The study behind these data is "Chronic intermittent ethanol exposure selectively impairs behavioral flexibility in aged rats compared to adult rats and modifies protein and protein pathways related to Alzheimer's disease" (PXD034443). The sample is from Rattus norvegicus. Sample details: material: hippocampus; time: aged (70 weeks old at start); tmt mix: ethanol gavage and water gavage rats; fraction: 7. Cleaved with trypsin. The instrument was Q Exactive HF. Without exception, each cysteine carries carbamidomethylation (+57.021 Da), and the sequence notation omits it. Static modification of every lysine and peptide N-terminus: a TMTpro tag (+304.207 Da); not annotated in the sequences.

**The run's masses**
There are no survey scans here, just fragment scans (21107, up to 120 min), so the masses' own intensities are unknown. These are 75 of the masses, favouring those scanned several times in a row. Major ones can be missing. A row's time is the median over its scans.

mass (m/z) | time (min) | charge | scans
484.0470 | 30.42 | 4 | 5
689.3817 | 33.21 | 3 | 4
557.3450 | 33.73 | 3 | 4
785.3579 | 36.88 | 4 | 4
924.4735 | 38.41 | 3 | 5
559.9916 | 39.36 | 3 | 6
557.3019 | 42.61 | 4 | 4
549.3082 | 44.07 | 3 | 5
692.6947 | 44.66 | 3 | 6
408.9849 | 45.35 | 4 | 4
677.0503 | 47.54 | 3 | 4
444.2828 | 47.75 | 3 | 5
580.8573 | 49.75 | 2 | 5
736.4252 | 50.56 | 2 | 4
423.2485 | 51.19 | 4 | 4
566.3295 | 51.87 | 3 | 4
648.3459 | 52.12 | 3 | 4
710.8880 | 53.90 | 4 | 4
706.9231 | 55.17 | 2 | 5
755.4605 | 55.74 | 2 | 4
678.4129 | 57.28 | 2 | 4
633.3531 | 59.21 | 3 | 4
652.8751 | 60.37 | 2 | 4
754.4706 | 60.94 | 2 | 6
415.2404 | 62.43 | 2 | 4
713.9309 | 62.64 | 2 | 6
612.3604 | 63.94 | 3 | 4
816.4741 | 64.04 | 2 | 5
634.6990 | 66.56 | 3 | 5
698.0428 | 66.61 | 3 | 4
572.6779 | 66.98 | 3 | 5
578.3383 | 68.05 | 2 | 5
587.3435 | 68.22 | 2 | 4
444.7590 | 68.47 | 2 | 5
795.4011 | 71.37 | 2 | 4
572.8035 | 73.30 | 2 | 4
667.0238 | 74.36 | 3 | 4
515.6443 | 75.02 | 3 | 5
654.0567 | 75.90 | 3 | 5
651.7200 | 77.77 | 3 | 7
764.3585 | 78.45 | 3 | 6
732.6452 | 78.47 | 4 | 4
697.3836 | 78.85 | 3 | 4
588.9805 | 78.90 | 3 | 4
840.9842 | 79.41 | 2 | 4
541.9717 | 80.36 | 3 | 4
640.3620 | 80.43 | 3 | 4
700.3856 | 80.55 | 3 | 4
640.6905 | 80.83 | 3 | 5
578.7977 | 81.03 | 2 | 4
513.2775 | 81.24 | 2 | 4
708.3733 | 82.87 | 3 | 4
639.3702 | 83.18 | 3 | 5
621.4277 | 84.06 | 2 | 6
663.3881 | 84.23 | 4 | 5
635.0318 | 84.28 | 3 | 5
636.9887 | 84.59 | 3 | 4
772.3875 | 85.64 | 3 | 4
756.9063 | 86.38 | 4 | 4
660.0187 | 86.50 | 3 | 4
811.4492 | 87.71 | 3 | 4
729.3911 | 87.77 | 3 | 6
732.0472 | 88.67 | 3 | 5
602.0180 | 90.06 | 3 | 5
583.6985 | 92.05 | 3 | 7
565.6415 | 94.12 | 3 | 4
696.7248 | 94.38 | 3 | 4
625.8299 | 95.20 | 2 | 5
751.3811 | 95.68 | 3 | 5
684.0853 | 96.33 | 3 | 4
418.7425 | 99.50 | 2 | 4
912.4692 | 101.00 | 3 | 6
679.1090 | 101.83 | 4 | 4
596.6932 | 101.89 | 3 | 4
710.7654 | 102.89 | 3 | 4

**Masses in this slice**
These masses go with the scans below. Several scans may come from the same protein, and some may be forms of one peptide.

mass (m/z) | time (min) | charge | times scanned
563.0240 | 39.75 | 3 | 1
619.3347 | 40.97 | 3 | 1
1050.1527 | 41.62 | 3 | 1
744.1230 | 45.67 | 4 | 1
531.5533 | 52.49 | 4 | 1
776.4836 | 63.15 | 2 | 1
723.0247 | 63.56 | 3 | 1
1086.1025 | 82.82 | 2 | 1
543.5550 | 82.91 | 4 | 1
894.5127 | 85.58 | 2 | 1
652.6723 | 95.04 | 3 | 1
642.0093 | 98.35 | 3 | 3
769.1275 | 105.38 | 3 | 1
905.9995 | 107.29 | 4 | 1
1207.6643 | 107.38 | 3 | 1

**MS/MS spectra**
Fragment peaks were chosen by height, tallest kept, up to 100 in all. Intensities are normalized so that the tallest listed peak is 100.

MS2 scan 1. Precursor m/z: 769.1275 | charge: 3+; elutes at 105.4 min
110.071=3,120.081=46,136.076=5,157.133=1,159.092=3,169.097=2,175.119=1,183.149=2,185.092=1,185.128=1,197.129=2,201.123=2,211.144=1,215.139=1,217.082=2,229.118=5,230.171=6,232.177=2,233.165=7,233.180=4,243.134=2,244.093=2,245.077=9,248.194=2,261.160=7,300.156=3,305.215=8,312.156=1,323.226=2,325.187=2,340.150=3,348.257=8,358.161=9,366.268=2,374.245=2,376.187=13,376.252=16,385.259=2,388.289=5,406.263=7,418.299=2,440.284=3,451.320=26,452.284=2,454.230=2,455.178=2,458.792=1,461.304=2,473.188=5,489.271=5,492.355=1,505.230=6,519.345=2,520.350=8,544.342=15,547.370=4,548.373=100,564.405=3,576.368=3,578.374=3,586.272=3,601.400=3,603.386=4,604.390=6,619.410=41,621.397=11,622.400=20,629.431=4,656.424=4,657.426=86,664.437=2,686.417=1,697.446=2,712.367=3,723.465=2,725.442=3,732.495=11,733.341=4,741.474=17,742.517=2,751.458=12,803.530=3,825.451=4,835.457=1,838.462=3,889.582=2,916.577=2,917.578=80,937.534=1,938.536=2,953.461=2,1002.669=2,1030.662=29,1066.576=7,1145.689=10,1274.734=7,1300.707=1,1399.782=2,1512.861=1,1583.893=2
Best candidate: APAIIFIDELDAIAPK (secure, 99%)
What each peak is: {"451.320": "y1", "548.373": "y2", "619.410": "y3", "732.495": "y4", "803.530": "y5", "376.252": "b1", "544.342": "b3", "657.426": "b4", "917.578": "b6", "1030.662": "b7", "1145.689": "b8", "1274.734": "b9", "601.400": "y3-H2O", "348.257": "a1", "629.431": "a4", "889.582": "a6", "1002.669": "a7", "157.133": "int AI-CO", "169.097": "int PA", "185.128": "int AI", "201.123": "int ID-CO", "215.139": "int EL-CO", "217.082": "int DE-CO", "229.118": "int ID", "233.165": "int IF-CO", "243.134": "int EL", "245.077": "int DE", "261.160": "int IF", "300.156": "int LDA", "340.150": "int IDE-H2O", "358.161": "int IDE", "374.245": "int IIF", "376.187": "int FID", "473.188": "int DELD", "489.271": "int IFID", "505.230": "int FIDE", "120.081": "F immonium", "305.215": "tag ion"}

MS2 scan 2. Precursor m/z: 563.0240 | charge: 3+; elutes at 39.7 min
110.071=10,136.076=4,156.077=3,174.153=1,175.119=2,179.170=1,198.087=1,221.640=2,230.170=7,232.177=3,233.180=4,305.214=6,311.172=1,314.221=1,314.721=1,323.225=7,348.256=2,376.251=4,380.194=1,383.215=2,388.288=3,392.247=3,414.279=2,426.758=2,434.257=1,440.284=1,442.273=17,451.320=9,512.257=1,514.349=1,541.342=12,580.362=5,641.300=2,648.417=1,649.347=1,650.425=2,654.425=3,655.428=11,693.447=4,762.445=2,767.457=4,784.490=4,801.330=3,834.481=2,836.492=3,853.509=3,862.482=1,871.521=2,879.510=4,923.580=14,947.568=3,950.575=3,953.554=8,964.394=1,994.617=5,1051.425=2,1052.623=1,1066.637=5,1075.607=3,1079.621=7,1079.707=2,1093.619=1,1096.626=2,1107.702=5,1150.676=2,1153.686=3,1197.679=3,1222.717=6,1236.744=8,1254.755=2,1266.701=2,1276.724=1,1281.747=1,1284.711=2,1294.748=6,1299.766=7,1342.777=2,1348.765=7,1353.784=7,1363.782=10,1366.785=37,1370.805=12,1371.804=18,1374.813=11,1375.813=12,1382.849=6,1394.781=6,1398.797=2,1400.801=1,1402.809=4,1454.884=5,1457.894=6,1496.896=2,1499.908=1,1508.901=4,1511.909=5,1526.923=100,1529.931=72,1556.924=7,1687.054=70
Best candidate: AKDALEK (probable, 90%)
What each peak is: {"451.320": "y1", "580.362": "y2", "693.447": "y3", "879.510": "y5", "376.251": "b1", "923.580": "b3", "994.617": "b4", "1107.702": "b5", "1236.744": "b6", "862.482": "y5-NH3", "348.256": "a1", "1079.707": "a5", "1687.054": "prec", "305.214": "tag ion"}

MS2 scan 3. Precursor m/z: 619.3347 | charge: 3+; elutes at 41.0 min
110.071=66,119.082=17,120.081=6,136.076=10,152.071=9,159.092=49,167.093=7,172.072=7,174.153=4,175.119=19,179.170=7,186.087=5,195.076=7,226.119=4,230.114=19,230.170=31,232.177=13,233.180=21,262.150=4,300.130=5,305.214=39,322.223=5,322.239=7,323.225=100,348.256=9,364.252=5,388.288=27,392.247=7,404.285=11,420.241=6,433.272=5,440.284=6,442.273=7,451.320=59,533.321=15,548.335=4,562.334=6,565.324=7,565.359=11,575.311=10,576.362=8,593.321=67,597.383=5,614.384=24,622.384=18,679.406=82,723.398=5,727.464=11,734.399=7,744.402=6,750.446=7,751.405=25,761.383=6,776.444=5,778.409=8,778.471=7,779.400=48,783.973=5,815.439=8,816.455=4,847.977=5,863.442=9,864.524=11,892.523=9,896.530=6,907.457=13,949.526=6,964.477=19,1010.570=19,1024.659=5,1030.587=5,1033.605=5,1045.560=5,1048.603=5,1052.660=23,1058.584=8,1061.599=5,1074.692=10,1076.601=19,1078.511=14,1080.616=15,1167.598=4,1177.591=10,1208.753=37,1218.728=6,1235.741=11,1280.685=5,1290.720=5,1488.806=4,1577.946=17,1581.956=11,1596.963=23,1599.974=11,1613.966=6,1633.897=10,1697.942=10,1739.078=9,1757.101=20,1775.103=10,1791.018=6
Best candidate: SNSWQGNVGGNK (secure, 99%)
What each peak is: {"451.320": "y1", "565.359": "y2", "622.384": "y3", "679.406": "y4", "778.471": "y5", "892.523": "y6", "949.526": "y7", "392.247": "b1", "593.321": "b3", "779.400": "b4", "907.457": "b5", "964.477": "b6", "1078.511": "b7", "1177.591": "b8", "548.335": "y2-NH3", "575.311": "b3-H2O", "761.383": "b4-H2O", "364.252": "a1", "565.324": "a3", "751.405": "a4", "300.130": "int QGN", "159.092": "W immonium", "305.214": "tag ion"}

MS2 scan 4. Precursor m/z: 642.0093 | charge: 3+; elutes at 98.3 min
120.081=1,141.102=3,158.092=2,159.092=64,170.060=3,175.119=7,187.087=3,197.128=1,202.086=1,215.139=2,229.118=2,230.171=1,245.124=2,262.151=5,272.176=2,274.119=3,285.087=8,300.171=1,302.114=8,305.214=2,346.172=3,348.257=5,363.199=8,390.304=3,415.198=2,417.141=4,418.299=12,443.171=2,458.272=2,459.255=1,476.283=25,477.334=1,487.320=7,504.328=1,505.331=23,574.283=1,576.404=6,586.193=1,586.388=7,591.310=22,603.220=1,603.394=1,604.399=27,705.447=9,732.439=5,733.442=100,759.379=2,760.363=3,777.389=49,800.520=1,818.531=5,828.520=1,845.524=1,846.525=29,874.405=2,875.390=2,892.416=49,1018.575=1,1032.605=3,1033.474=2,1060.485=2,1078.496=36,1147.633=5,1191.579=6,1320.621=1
Best candidate: LSVEIWDWDLTSR (secure, 99%)
What each peak is: {"175.119": "y1", "262.151": "y2", "363.199": "y3", "476.283": "y4", "591.310": "y5", "777.389": "y6", "892.416": "y7", "1078.496": "y8", "1191.579": "y9", "1320.621": "y10", "418.299": "b1", "505.331": "b2", "604.399": "b3", "733.442": "b4", "846.525": "b5", "1032.605": "b6", "1147.633": "b7", "158.092": "y1-NH3", "245.124": "y2-NH3", "346.172": "y3-NH3", "458.272": "y4-H2O", "459.255": "y4-NH3", "574.283": "y5-NH3", "759.379": "y6-H2O", "760.363": "y6-NH3", "874.405": "y7-H2O", "875.390": "y7-NH3", "1060.485": "y8-H2O", "487.320": "b2-H2O", "586.388": "b3-H2O", "828.520": "b5-H2O", "390.304": "a1", "477.334": "a2", "576.404": "a3", "705.447": "a4", "818.531": "a5", "197.128": "int LT-H2O", "215.139": "int LT", "229.118": "int VE", "272.176": "int IW-CO", "274.119": "int WD-CO", "300.171": "int IW", "302.114": "int WD", "415.198": "int IWD", "417.141": "int DWD", "603.220": "int WDWD", "159.092": "W immonium", "305.214": "tag ion"}

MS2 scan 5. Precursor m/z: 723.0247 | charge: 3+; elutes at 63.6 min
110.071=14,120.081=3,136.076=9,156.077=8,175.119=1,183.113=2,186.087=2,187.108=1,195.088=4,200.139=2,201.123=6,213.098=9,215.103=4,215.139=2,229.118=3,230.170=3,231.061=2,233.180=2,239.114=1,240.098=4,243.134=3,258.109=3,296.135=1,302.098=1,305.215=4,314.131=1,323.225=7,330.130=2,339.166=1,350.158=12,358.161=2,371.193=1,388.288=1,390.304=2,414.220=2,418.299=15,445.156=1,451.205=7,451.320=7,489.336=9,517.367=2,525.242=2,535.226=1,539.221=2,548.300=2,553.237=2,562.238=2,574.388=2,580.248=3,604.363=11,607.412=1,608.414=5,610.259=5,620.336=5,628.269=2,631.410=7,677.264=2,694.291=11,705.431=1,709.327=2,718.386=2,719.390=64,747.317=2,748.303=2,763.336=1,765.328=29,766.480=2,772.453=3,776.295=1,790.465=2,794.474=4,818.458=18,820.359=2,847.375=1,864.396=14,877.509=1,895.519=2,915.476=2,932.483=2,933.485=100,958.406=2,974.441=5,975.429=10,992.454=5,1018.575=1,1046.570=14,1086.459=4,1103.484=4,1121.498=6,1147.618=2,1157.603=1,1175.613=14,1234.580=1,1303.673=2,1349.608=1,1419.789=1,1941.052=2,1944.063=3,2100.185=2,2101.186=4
Best candidate: LADDVDLEQVANETHGH (secure, 99%)
What each peak is: {"156.077": "y1", "213.098": "y2", "350.158": "y3", "451.205": "y4", "580.248": "y5", "694.291": "y6", "765.328": "y7", "864.396": "y8", "992.454": "y9", "1121.498": "y10", "1234.580": "y11", "1349.608": "y12", "418.299": "b1", "489.336": "b2", "604.363": "b3", "719.390": "b4", "818.458": "b5", "933.485": "b6", "1046.570": "b7", "1175.613": "b8", "1303.673": "b9", "195.088": "y2-H2O", "562.238": "y5-H2O", "677.264": "y6-NH3", "747.317": "y7-H2O", "748.303": "y7-NH3", "847.375": "y8-NH3", "974.441": "y9-H2O", "975.429": "y9-NH3", "1103.484": "y10-H2O", "915.476": "b6-H2O", "1157.603": "b8-H2O", "390.304": "a1", "790.465": "a5", "1018.575": "a7", "1147.618": "a8", "186.087": "int AN", "187.108": "int DV-CO", "201.123": "int DL-CO", "215.103": "int DV", "215.139": "int LE-CO", "229.118": "int DL", "231.061": "int DD", "239.114": "int TH", "240.098": "int EQ-H2O", "243.134": "int LE", "258.109": "int EQ", "296.135": "int THG", "302.098": "int ADD", "330.130": "int DDV", "358.161": "int DLE", "371.193": "int LEQ", "445.156": "int DDVD", "110.071": "H immonium", "305.215": "tag ion"}

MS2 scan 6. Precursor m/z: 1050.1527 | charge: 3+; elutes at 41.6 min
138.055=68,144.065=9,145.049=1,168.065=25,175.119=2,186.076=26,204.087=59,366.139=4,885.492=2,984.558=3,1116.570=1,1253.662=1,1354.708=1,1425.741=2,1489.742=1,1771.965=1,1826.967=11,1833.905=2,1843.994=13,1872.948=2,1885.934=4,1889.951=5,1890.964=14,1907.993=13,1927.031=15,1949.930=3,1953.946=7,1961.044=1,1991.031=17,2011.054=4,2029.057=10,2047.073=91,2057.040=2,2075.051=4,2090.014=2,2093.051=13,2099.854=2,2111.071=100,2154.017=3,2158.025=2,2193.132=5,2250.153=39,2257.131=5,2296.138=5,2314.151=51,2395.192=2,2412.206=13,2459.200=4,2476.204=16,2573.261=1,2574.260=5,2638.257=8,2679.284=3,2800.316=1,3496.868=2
Best candidate: not identified

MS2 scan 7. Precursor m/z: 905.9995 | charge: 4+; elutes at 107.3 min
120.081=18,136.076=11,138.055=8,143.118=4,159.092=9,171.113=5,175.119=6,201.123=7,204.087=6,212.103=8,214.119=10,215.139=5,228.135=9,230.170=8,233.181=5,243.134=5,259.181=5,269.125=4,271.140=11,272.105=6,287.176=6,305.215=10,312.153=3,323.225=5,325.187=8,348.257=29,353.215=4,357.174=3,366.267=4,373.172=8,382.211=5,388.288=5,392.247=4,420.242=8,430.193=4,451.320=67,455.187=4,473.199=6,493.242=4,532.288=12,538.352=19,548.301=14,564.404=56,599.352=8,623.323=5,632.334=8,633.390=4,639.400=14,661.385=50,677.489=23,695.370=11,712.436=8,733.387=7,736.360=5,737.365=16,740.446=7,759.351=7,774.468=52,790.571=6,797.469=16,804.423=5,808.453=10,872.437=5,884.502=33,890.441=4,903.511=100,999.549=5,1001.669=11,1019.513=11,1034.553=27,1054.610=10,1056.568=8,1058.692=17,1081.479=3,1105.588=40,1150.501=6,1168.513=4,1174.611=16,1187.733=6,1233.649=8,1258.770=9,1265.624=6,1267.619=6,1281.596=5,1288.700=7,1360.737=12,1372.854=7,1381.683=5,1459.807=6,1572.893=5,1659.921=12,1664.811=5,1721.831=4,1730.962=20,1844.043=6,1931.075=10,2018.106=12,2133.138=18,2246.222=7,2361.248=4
Best candidate: DQIIEMACLITDSDLNILAEGPNLIIK (secure, 99%)
What each peak is: {"451.320": "y1", "564.404": "y2", "677.489": "y3", "790.571": "y4", "1001.669": "y6", "1058.692": "y7", "1187.733": "y8", "1258.770": "y9", "420.242": "b1", "548.301": "b2", "661.385": "b3", "774.468": "b4", "903.511": "b5", "1034.553": "b6", "1105.588": "b7", "1265.624": "b8", "392.247": "a1", "633.390": "a3", "212.103": "int PN", "215.139": "int IT", "228.135": "int LN", "243.134": "int IE", "269.125": "int GPN", "325.187": "int PNL", "382.211": "int GPNL", "430.193": "int SDLN", "305.215": "tag ion"}

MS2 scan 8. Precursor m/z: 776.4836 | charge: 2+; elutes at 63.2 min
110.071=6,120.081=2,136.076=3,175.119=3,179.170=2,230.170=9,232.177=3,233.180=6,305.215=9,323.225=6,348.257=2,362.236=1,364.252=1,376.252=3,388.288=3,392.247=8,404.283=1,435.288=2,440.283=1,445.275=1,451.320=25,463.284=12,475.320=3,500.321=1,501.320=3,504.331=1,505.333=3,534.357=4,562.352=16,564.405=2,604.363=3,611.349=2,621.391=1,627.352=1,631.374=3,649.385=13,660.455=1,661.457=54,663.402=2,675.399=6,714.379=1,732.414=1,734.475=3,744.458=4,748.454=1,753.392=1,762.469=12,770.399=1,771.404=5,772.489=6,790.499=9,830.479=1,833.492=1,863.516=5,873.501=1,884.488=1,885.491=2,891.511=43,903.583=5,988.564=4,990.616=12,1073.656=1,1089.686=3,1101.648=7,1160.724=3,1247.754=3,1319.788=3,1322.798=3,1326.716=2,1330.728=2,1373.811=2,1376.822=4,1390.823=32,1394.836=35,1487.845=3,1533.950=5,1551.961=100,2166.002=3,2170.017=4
Best candidate: SAVSLEPIK (secure, 99%)
What each peak is: {"451.320": "y1", "564.405": "y2", "661.457": "y3", "790.499": "y4", "903.583": "y5", "990.616": "y6", "1089.686": "y7", "1160.724": "y8", "392.247": "b1", "463.284": "b2", "562.352": "b3", "649.385": "b4", "762.469": "b5", "891.511": "b6", "988.564": "b7", "1101.648": "b8", "772.489": "y4-H2O", "445.275": "b2-H2O", "631.374": "b4-H2O", "744.458": "b5-H2O", "873.501": "b6-H2O", "364.252": "a1", "435.288": "a2", "534.357": "a3", "621.391": "a4", "734.475": "a5", "863.516": "a6", "1073.656": "a8", "1551.961": "prec", "305.215": "tag ion"}

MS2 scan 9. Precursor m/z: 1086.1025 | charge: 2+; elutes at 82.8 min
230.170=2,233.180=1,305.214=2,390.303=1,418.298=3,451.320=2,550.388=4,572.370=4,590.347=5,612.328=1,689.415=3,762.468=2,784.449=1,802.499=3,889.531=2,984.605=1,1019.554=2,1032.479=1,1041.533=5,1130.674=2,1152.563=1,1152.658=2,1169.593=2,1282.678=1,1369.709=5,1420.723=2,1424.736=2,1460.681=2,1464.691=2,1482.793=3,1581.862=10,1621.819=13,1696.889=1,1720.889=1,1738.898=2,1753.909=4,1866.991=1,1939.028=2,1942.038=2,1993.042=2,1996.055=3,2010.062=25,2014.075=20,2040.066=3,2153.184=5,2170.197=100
Best candidate: LGDVISIQPCPDVK, carrying a sodium ion in place of a proton (+21.982 Da) at an undetermined site (probable, 90%)
What each peak is: {"451.320": "y1", "550.388": "y2", "784.449": "y4", "1041.533": "y6", "1169.593": "y7", "1282.678": "y8", "1369.709": "y9", "1482.793": "y10", "1581.862": "y11", "1696.889": "y12", "1753.909": "y13", "418.298": "b1", "590.347": "b3", "689.415": "b4", "802.499": "b5", "889.531": "b6", "1130.674": "b8", "1621.819": "b12", "1720.889": "b13", "1152.563": "y7-NH3", "984.605": "b7-H2O", "390.303": "a1", "305.214": "tag ion"}

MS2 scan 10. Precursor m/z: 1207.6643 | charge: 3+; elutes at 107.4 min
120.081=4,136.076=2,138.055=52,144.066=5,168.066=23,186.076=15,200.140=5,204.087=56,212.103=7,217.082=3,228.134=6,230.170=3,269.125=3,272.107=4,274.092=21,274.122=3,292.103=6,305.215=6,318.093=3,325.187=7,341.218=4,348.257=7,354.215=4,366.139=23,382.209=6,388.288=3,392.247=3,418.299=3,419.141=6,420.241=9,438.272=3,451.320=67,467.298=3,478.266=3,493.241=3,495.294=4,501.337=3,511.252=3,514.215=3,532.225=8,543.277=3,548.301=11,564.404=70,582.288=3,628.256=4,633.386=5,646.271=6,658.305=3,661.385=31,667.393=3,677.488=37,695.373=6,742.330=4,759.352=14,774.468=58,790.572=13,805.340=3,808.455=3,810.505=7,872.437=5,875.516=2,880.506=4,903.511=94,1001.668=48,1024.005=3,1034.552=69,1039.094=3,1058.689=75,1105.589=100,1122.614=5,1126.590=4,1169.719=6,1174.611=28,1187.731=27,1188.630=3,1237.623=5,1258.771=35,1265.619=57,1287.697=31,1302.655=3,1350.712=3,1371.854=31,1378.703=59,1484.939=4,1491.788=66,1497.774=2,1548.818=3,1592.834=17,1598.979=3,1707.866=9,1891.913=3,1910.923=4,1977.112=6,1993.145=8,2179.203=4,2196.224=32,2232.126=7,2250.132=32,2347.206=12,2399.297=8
Same neutral mass as scan 7, at another charge and at about the same time. Recurring here: scan 7's y1, y2, y3, y4, y6, y7, y8 and y9.
Best candidate: DQIIEMACLITDSDLNILAEGPNLIIK (secure, 99%)
What each peak is: {"451.320": "y1", "564.404": "y2", "677.488": "y3", "790.572": "y4", "1001.668": "y6", "501.337": "y6^2+", "1058.689": "y7", "1187.731": "y8", "1258.771": "y9", "1371.854": "y10", "1484.939": "y11", "1598.979": "y12", "420.241": "b1", "548.301": "b2", "661.385": "b3", "774.468": "b4", "903.511": "b5", "1034.552": "b6", "1105.589": "b7", "1265.619": "b8", "1378.703": "b9", "1491.788": "b10", "1592.834": "b11", "1707.866": "b12", "2250.132": "b17", "1169.719": "y8-H2O", "1891.913": "b14-H2O", "2232.126": "b17-H2O", "392.247": "a1", "633.386": "a3", "875.516": "a5", "1237.623": "a8", "1350.712": "a9", "200.140": "int LN-CO", "212.103": "int PN", "217.082": "int TD", "228.134": "int LN", "269.125": "int GPN", "274.122": "int CL", "318.093": "int DSD", "325.187": "int PNL", "341.218": "int LNI", "382.209": "int GPNL", "419.141": "int TDSD", "438.272": "int PNLI", "305.215": "tag ion"}

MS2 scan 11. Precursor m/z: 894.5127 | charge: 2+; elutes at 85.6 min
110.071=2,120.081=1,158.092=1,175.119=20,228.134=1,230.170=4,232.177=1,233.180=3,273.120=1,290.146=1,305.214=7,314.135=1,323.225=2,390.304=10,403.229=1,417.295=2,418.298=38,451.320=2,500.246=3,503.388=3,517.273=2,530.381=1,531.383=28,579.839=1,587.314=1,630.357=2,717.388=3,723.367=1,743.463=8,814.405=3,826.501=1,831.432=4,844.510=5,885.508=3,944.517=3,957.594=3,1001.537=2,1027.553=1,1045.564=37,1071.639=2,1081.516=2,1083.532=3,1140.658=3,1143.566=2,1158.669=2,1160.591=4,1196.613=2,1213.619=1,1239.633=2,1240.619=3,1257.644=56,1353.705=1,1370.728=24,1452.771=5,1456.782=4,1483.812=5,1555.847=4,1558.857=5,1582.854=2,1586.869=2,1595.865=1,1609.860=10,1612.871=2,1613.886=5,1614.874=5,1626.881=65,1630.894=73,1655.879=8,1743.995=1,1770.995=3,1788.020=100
Best candidate: LLPDTINSINLDR (secure, 99%)
What each peak is: {"175.119": "y1", "290.146": "y2", "403.229": "y3", "517.273": "y4", "630.357": "y5", "717.388": "y6", "831.432": "y7", "944.517": "y8", "1045.564": "y9", "1160.591": "y10", "1257.644": "y11", "1370.728": "y12", "418.298": "b1", "531.383": "b2", "743.463": "b4", "844.510": "b5", "957.594": "b6", "1071.639": "b7", "1158.669": "b8", "158.092": "y1-NH3", "273.120": "y2-NH3", "500.246": "y4-NH3", "814.405": "y7-NH3", "1027.553": "y9-H2O", "1143.566": "y10-NH3", "1239.633": "y11-H2O", "1240.619": "y11-NH3", "1353.705": "y12-NH3", "826.501": "b5-H2O", "1140.658": "b8-H2O", "390.304": "a1", "503.388": "a2", "885.508": "prec-H2O^2+", "1788.020": "prec", "228.134": "int IN", "314.135": "int PDT", "305.214": "tag ion"}

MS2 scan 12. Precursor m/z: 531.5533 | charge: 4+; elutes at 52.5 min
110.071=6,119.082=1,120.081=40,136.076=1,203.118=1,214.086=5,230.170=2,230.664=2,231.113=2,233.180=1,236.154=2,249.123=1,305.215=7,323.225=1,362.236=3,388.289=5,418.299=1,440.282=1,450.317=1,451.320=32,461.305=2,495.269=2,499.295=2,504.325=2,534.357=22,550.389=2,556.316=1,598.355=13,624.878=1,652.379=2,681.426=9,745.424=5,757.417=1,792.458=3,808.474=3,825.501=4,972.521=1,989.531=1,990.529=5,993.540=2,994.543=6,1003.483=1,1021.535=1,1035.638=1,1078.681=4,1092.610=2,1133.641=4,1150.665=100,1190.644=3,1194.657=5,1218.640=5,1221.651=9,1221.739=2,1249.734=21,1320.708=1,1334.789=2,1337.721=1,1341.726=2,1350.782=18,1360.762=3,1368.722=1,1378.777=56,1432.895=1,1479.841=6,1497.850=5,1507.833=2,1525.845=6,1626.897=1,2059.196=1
Best candidate: GHGLRPLDVEFM(+15.99)K (secure, 99%)
What each peak is: {"451.320": "y1", "598.355": "y2", "745.424": "y3", "362.236": "b1", "499.295": "b2", "556.316": "b3", "825.501": "b5", "1035.638": "b7", "1150.665": "b8", "1249.734": "b9", "1378.777": "b10", "1525.845": "b11", "534.357": "y2-CH4SO", "681.426": "y3-CH4SO", "808.474": "b5-NH3", "1133.641": "b8-NH3", "1360.762": "b10-H2O", "1507.833": "b11-H2O", "1221.739": "a9", "1350.782": "a10", "1497.850": "a11", "110.071": "H immonium", "120.081": "F immonium", "305.215": "tag ion"}

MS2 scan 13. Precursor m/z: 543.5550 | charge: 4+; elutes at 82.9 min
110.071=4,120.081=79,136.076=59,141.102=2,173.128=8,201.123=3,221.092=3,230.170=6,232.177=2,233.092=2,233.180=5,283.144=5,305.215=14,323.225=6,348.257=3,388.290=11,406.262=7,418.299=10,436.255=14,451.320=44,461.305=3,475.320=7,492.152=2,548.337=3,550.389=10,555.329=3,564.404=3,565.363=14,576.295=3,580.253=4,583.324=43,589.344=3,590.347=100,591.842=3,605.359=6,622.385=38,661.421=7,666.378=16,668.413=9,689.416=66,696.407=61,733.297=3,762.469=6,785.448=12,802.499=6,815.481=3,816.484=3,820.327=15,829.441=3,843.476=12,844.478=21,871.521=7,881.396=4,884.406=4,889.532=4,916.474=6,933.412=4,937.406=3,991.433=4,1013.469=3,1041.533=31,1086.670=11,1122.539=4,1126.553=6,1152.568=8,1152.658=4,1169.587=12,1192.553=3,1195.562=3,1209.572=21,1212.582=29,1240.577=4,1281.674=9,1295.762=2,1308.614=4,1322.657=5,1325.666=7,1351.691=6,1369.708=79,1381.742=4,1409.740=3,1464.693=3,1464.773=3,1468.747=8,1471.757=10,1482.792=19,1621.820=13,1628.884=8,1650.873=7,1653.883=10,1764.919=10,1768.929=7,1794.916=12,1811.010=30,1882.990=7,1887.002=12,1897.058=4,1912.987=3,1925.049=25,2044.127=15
Same neutral mass and time as scan 9, whose b5, b6, b12, y2, y6, y7, y9 and y10 recur. So this is probably the same peptide, although on its own this scan gives no match.
Best candidate: not identified

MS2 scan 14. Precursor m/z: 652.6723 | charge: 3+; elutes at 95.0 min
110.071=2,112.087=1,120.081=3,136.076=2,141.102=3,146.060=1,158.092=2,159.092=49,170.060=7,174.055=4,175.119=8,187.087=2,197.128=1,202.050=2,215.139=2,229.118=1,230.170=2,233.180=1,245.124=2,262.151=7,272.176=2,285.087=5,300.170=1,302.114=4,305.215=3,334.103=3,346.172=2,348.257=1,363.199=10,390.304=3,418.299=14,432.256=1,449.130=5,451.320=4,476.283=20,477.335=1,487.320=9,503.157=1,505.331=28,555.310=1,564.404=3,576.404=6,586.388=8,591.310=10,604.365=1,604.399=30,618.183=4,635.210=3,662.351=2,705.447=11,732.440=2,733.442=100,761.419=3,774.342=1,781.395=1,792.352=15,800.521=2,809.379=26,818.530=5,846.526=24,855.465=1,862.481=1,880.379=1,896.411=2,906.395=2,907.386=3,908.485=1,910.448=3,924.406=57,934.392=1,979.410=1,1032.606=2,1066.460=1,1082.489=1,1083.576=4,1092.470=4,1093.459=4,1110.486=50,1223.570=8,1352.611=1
Compared with scan 4, this peptide measures about 31.99 Da heavier. Shared peaks include scan 4's b4, b5, b6, y1, y2, y3, y4 and y5. Shifted by that mass: that scan's y6 to 809.379, y7 to 924.406, y8 to 1110.486, y9 to 1223.570, y10 to 1352.611.
Best candidate: LSVEIWDW(+31.99)DLTSR (probable, 90%)
What each peak is: {"175.119": "y1", "262.151": "y2", "363.199": "y3", "476.283": "y4", "591.310": "y5", "809.379": "y6", "924.406": "y7", "1110.486": "y8", "1223.570": "y9", "1352.611": "y10", "418.299": "b1", "505.331": "b2", "604.399": "b3", "733.442": "b4", "846.526": "b5", "1032.606": "b6", "158.092": "y1-NH3", "245.124": "y2-NH3", "346.172": "y3-NH3", "792.352": "y6-NH3", "906.395": "y7-H2O", "907.386": "y7-NH3", "1092.470": "y8-H2O", "1093.459": "y8-NH3", "487.320": "b2-H2O", "586.388": "b3-H2O", "390.304": "a1", "477.335": "a2", "576.404": "a3", "705.447": "a4", "818.530": "a5", "197.128": "int LT-H2O", "215.139": "int LT", "229.118": "int VE", "272.176": "int IW-CO", "300.170": "int IW", "302.114": "int WD", "334.103": "int DW(+31.99)", "449.130": "int DW(+31.99)D", "635.210": "int WDW(+31.99)D", "112.087": "R-NH3 immonium", "159.092": "W immonium", "305.215": "tag ion"}

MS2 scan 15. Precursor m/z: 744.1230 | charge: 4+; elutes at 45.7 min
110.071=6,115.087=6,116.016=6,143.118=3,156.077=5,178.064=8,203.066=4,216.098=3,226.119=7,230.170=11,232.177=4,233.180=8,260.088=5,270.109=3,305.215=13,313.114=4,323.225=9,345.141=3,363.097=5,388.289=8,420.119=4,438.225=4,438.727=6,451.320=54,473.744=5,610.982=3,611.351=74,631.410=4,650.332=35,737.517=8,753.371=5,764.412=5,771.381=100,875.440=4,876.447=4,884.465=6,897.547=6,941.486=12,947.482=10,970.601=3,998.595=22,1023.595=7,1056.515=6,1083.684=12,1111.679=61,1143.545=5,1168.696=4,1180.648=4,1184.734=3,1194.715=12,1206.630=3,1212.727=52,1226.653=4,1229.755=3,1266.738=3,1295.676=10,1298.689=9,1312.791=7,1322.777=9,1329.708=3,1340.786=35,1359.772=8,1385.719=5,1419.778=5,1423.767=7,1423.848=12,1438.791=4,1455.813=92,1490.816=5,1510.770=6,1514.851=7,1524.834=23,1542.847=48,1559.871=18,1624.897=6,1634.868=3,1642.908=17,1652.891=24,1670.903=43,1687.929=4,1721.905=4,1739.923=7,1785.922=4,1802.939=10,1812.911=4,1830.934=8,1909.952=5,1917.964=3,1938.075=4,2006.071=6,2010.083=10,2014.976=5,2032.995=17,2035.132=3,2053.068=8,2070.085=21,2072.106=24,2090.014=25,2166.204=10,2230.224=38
Best candidate: KCTLTQDSQCSDGLCCK (secure, 99%)
What each peak is: {"451.320": "y1", "611.351": "y2", "771.381": "y3", "884.465": "y4", "941.486": "y5", "1056.515": "y6", "1143.545": "y7", "737.517": "b1", "897.547": "b2", "998.595": "b3", "1111.679": "b4", "1212.727": "b5", "1340.786": "b6", "1455.813": "b7", "1542.847": "b8", "1670.903": "b9", "1830.934": "b10", "1917.964": "b11", "2032.995": "b12", "2090.014": "b13", "753.371": "y3-H2O", "1194.715": "b5-H2O", "1322.777": "b6-H2O", "1438.791": "b7-NH3", "1524.834": "b8-H2O", "1652.891": "b9-H2O", "1812.911": "b10-H2O", "2014.976": "b12-H2O", "970.601": "a3", "1083.684": "a4", "1184.734": "a5", "1312.791": "a6", "1514.851": "a8", "1642.908": "a9", "1802.939": "a10", "203.066": "int DS", "216.098": "int SQ", "260.088": "int SDG", "345.141": "int TQD", "363.097": "int CSD", "420.119": "int CSDG", "305.215": "tag ion"}

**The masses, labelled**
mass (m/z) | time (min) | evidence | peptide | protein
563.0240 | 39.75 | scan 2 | AKDALEK | Ssb
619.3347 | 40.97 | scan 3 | SNSWQGNVGGNK | Adam22
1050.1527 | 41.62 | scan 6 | unassigned | -
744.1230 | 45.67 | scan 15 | KCTLTQDSQCSDGLCCK | Adam22
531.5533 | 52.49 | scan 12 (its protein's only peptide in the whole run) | GHGLRPLDVEFM(+15.99)K | Septin4 (rests on one peptide)
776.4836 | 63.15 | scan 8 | SAVSLEPIK | Strap
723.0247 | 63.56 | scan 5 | LADDVDLEQVANETHGH | Vcp
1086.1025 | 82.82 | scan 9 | LGDVISIQPCPDVK with a sodium ion in place of a proton (+21.982 Da); the site is not settled | Vcp
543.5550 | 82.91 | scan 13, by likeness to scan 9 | LGDVISIQPCPDVK, carrying a sodium ion in place of a proton (+21.982 Da) at an undetermined site | Vcp
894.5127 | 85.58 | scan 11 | LLPDTINSINLDR | Ckap5
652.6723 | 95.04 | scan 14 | LSVEIWDW(+31.99)DLTSR | Prkcb
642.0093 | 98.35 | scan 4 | LSVEIWDWDLTSR | Prkcb
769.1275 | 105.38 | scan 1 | APAIIFIDELDAIAPK | Vcp
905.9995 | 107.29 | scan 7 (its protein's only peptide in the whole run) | DQIIEMACLITDSDLNILAEGPNLIIK | Rexo2 (rests on one peptide)
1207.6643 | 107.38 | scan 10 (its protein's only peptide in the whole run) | DQIIEMACLITDSDLNILAEGPNLIIK | Rexo2 (rests on one peptide)

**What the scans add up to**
- Scans 1, 5 and 9: 3 peptides of Transitional endoplasmic reticulum ATPase (Vcp, P46462). These scans cover residues 96-109, 297-312 and 390-406 of its 806 residues.
- Scans 3 and 15: 2 peptides of ADAM metallopeptidase domain 22 (Adam22, A0A8I5Y6E8). These scans cover residues 473-489 and 858-869 of its 967 residues.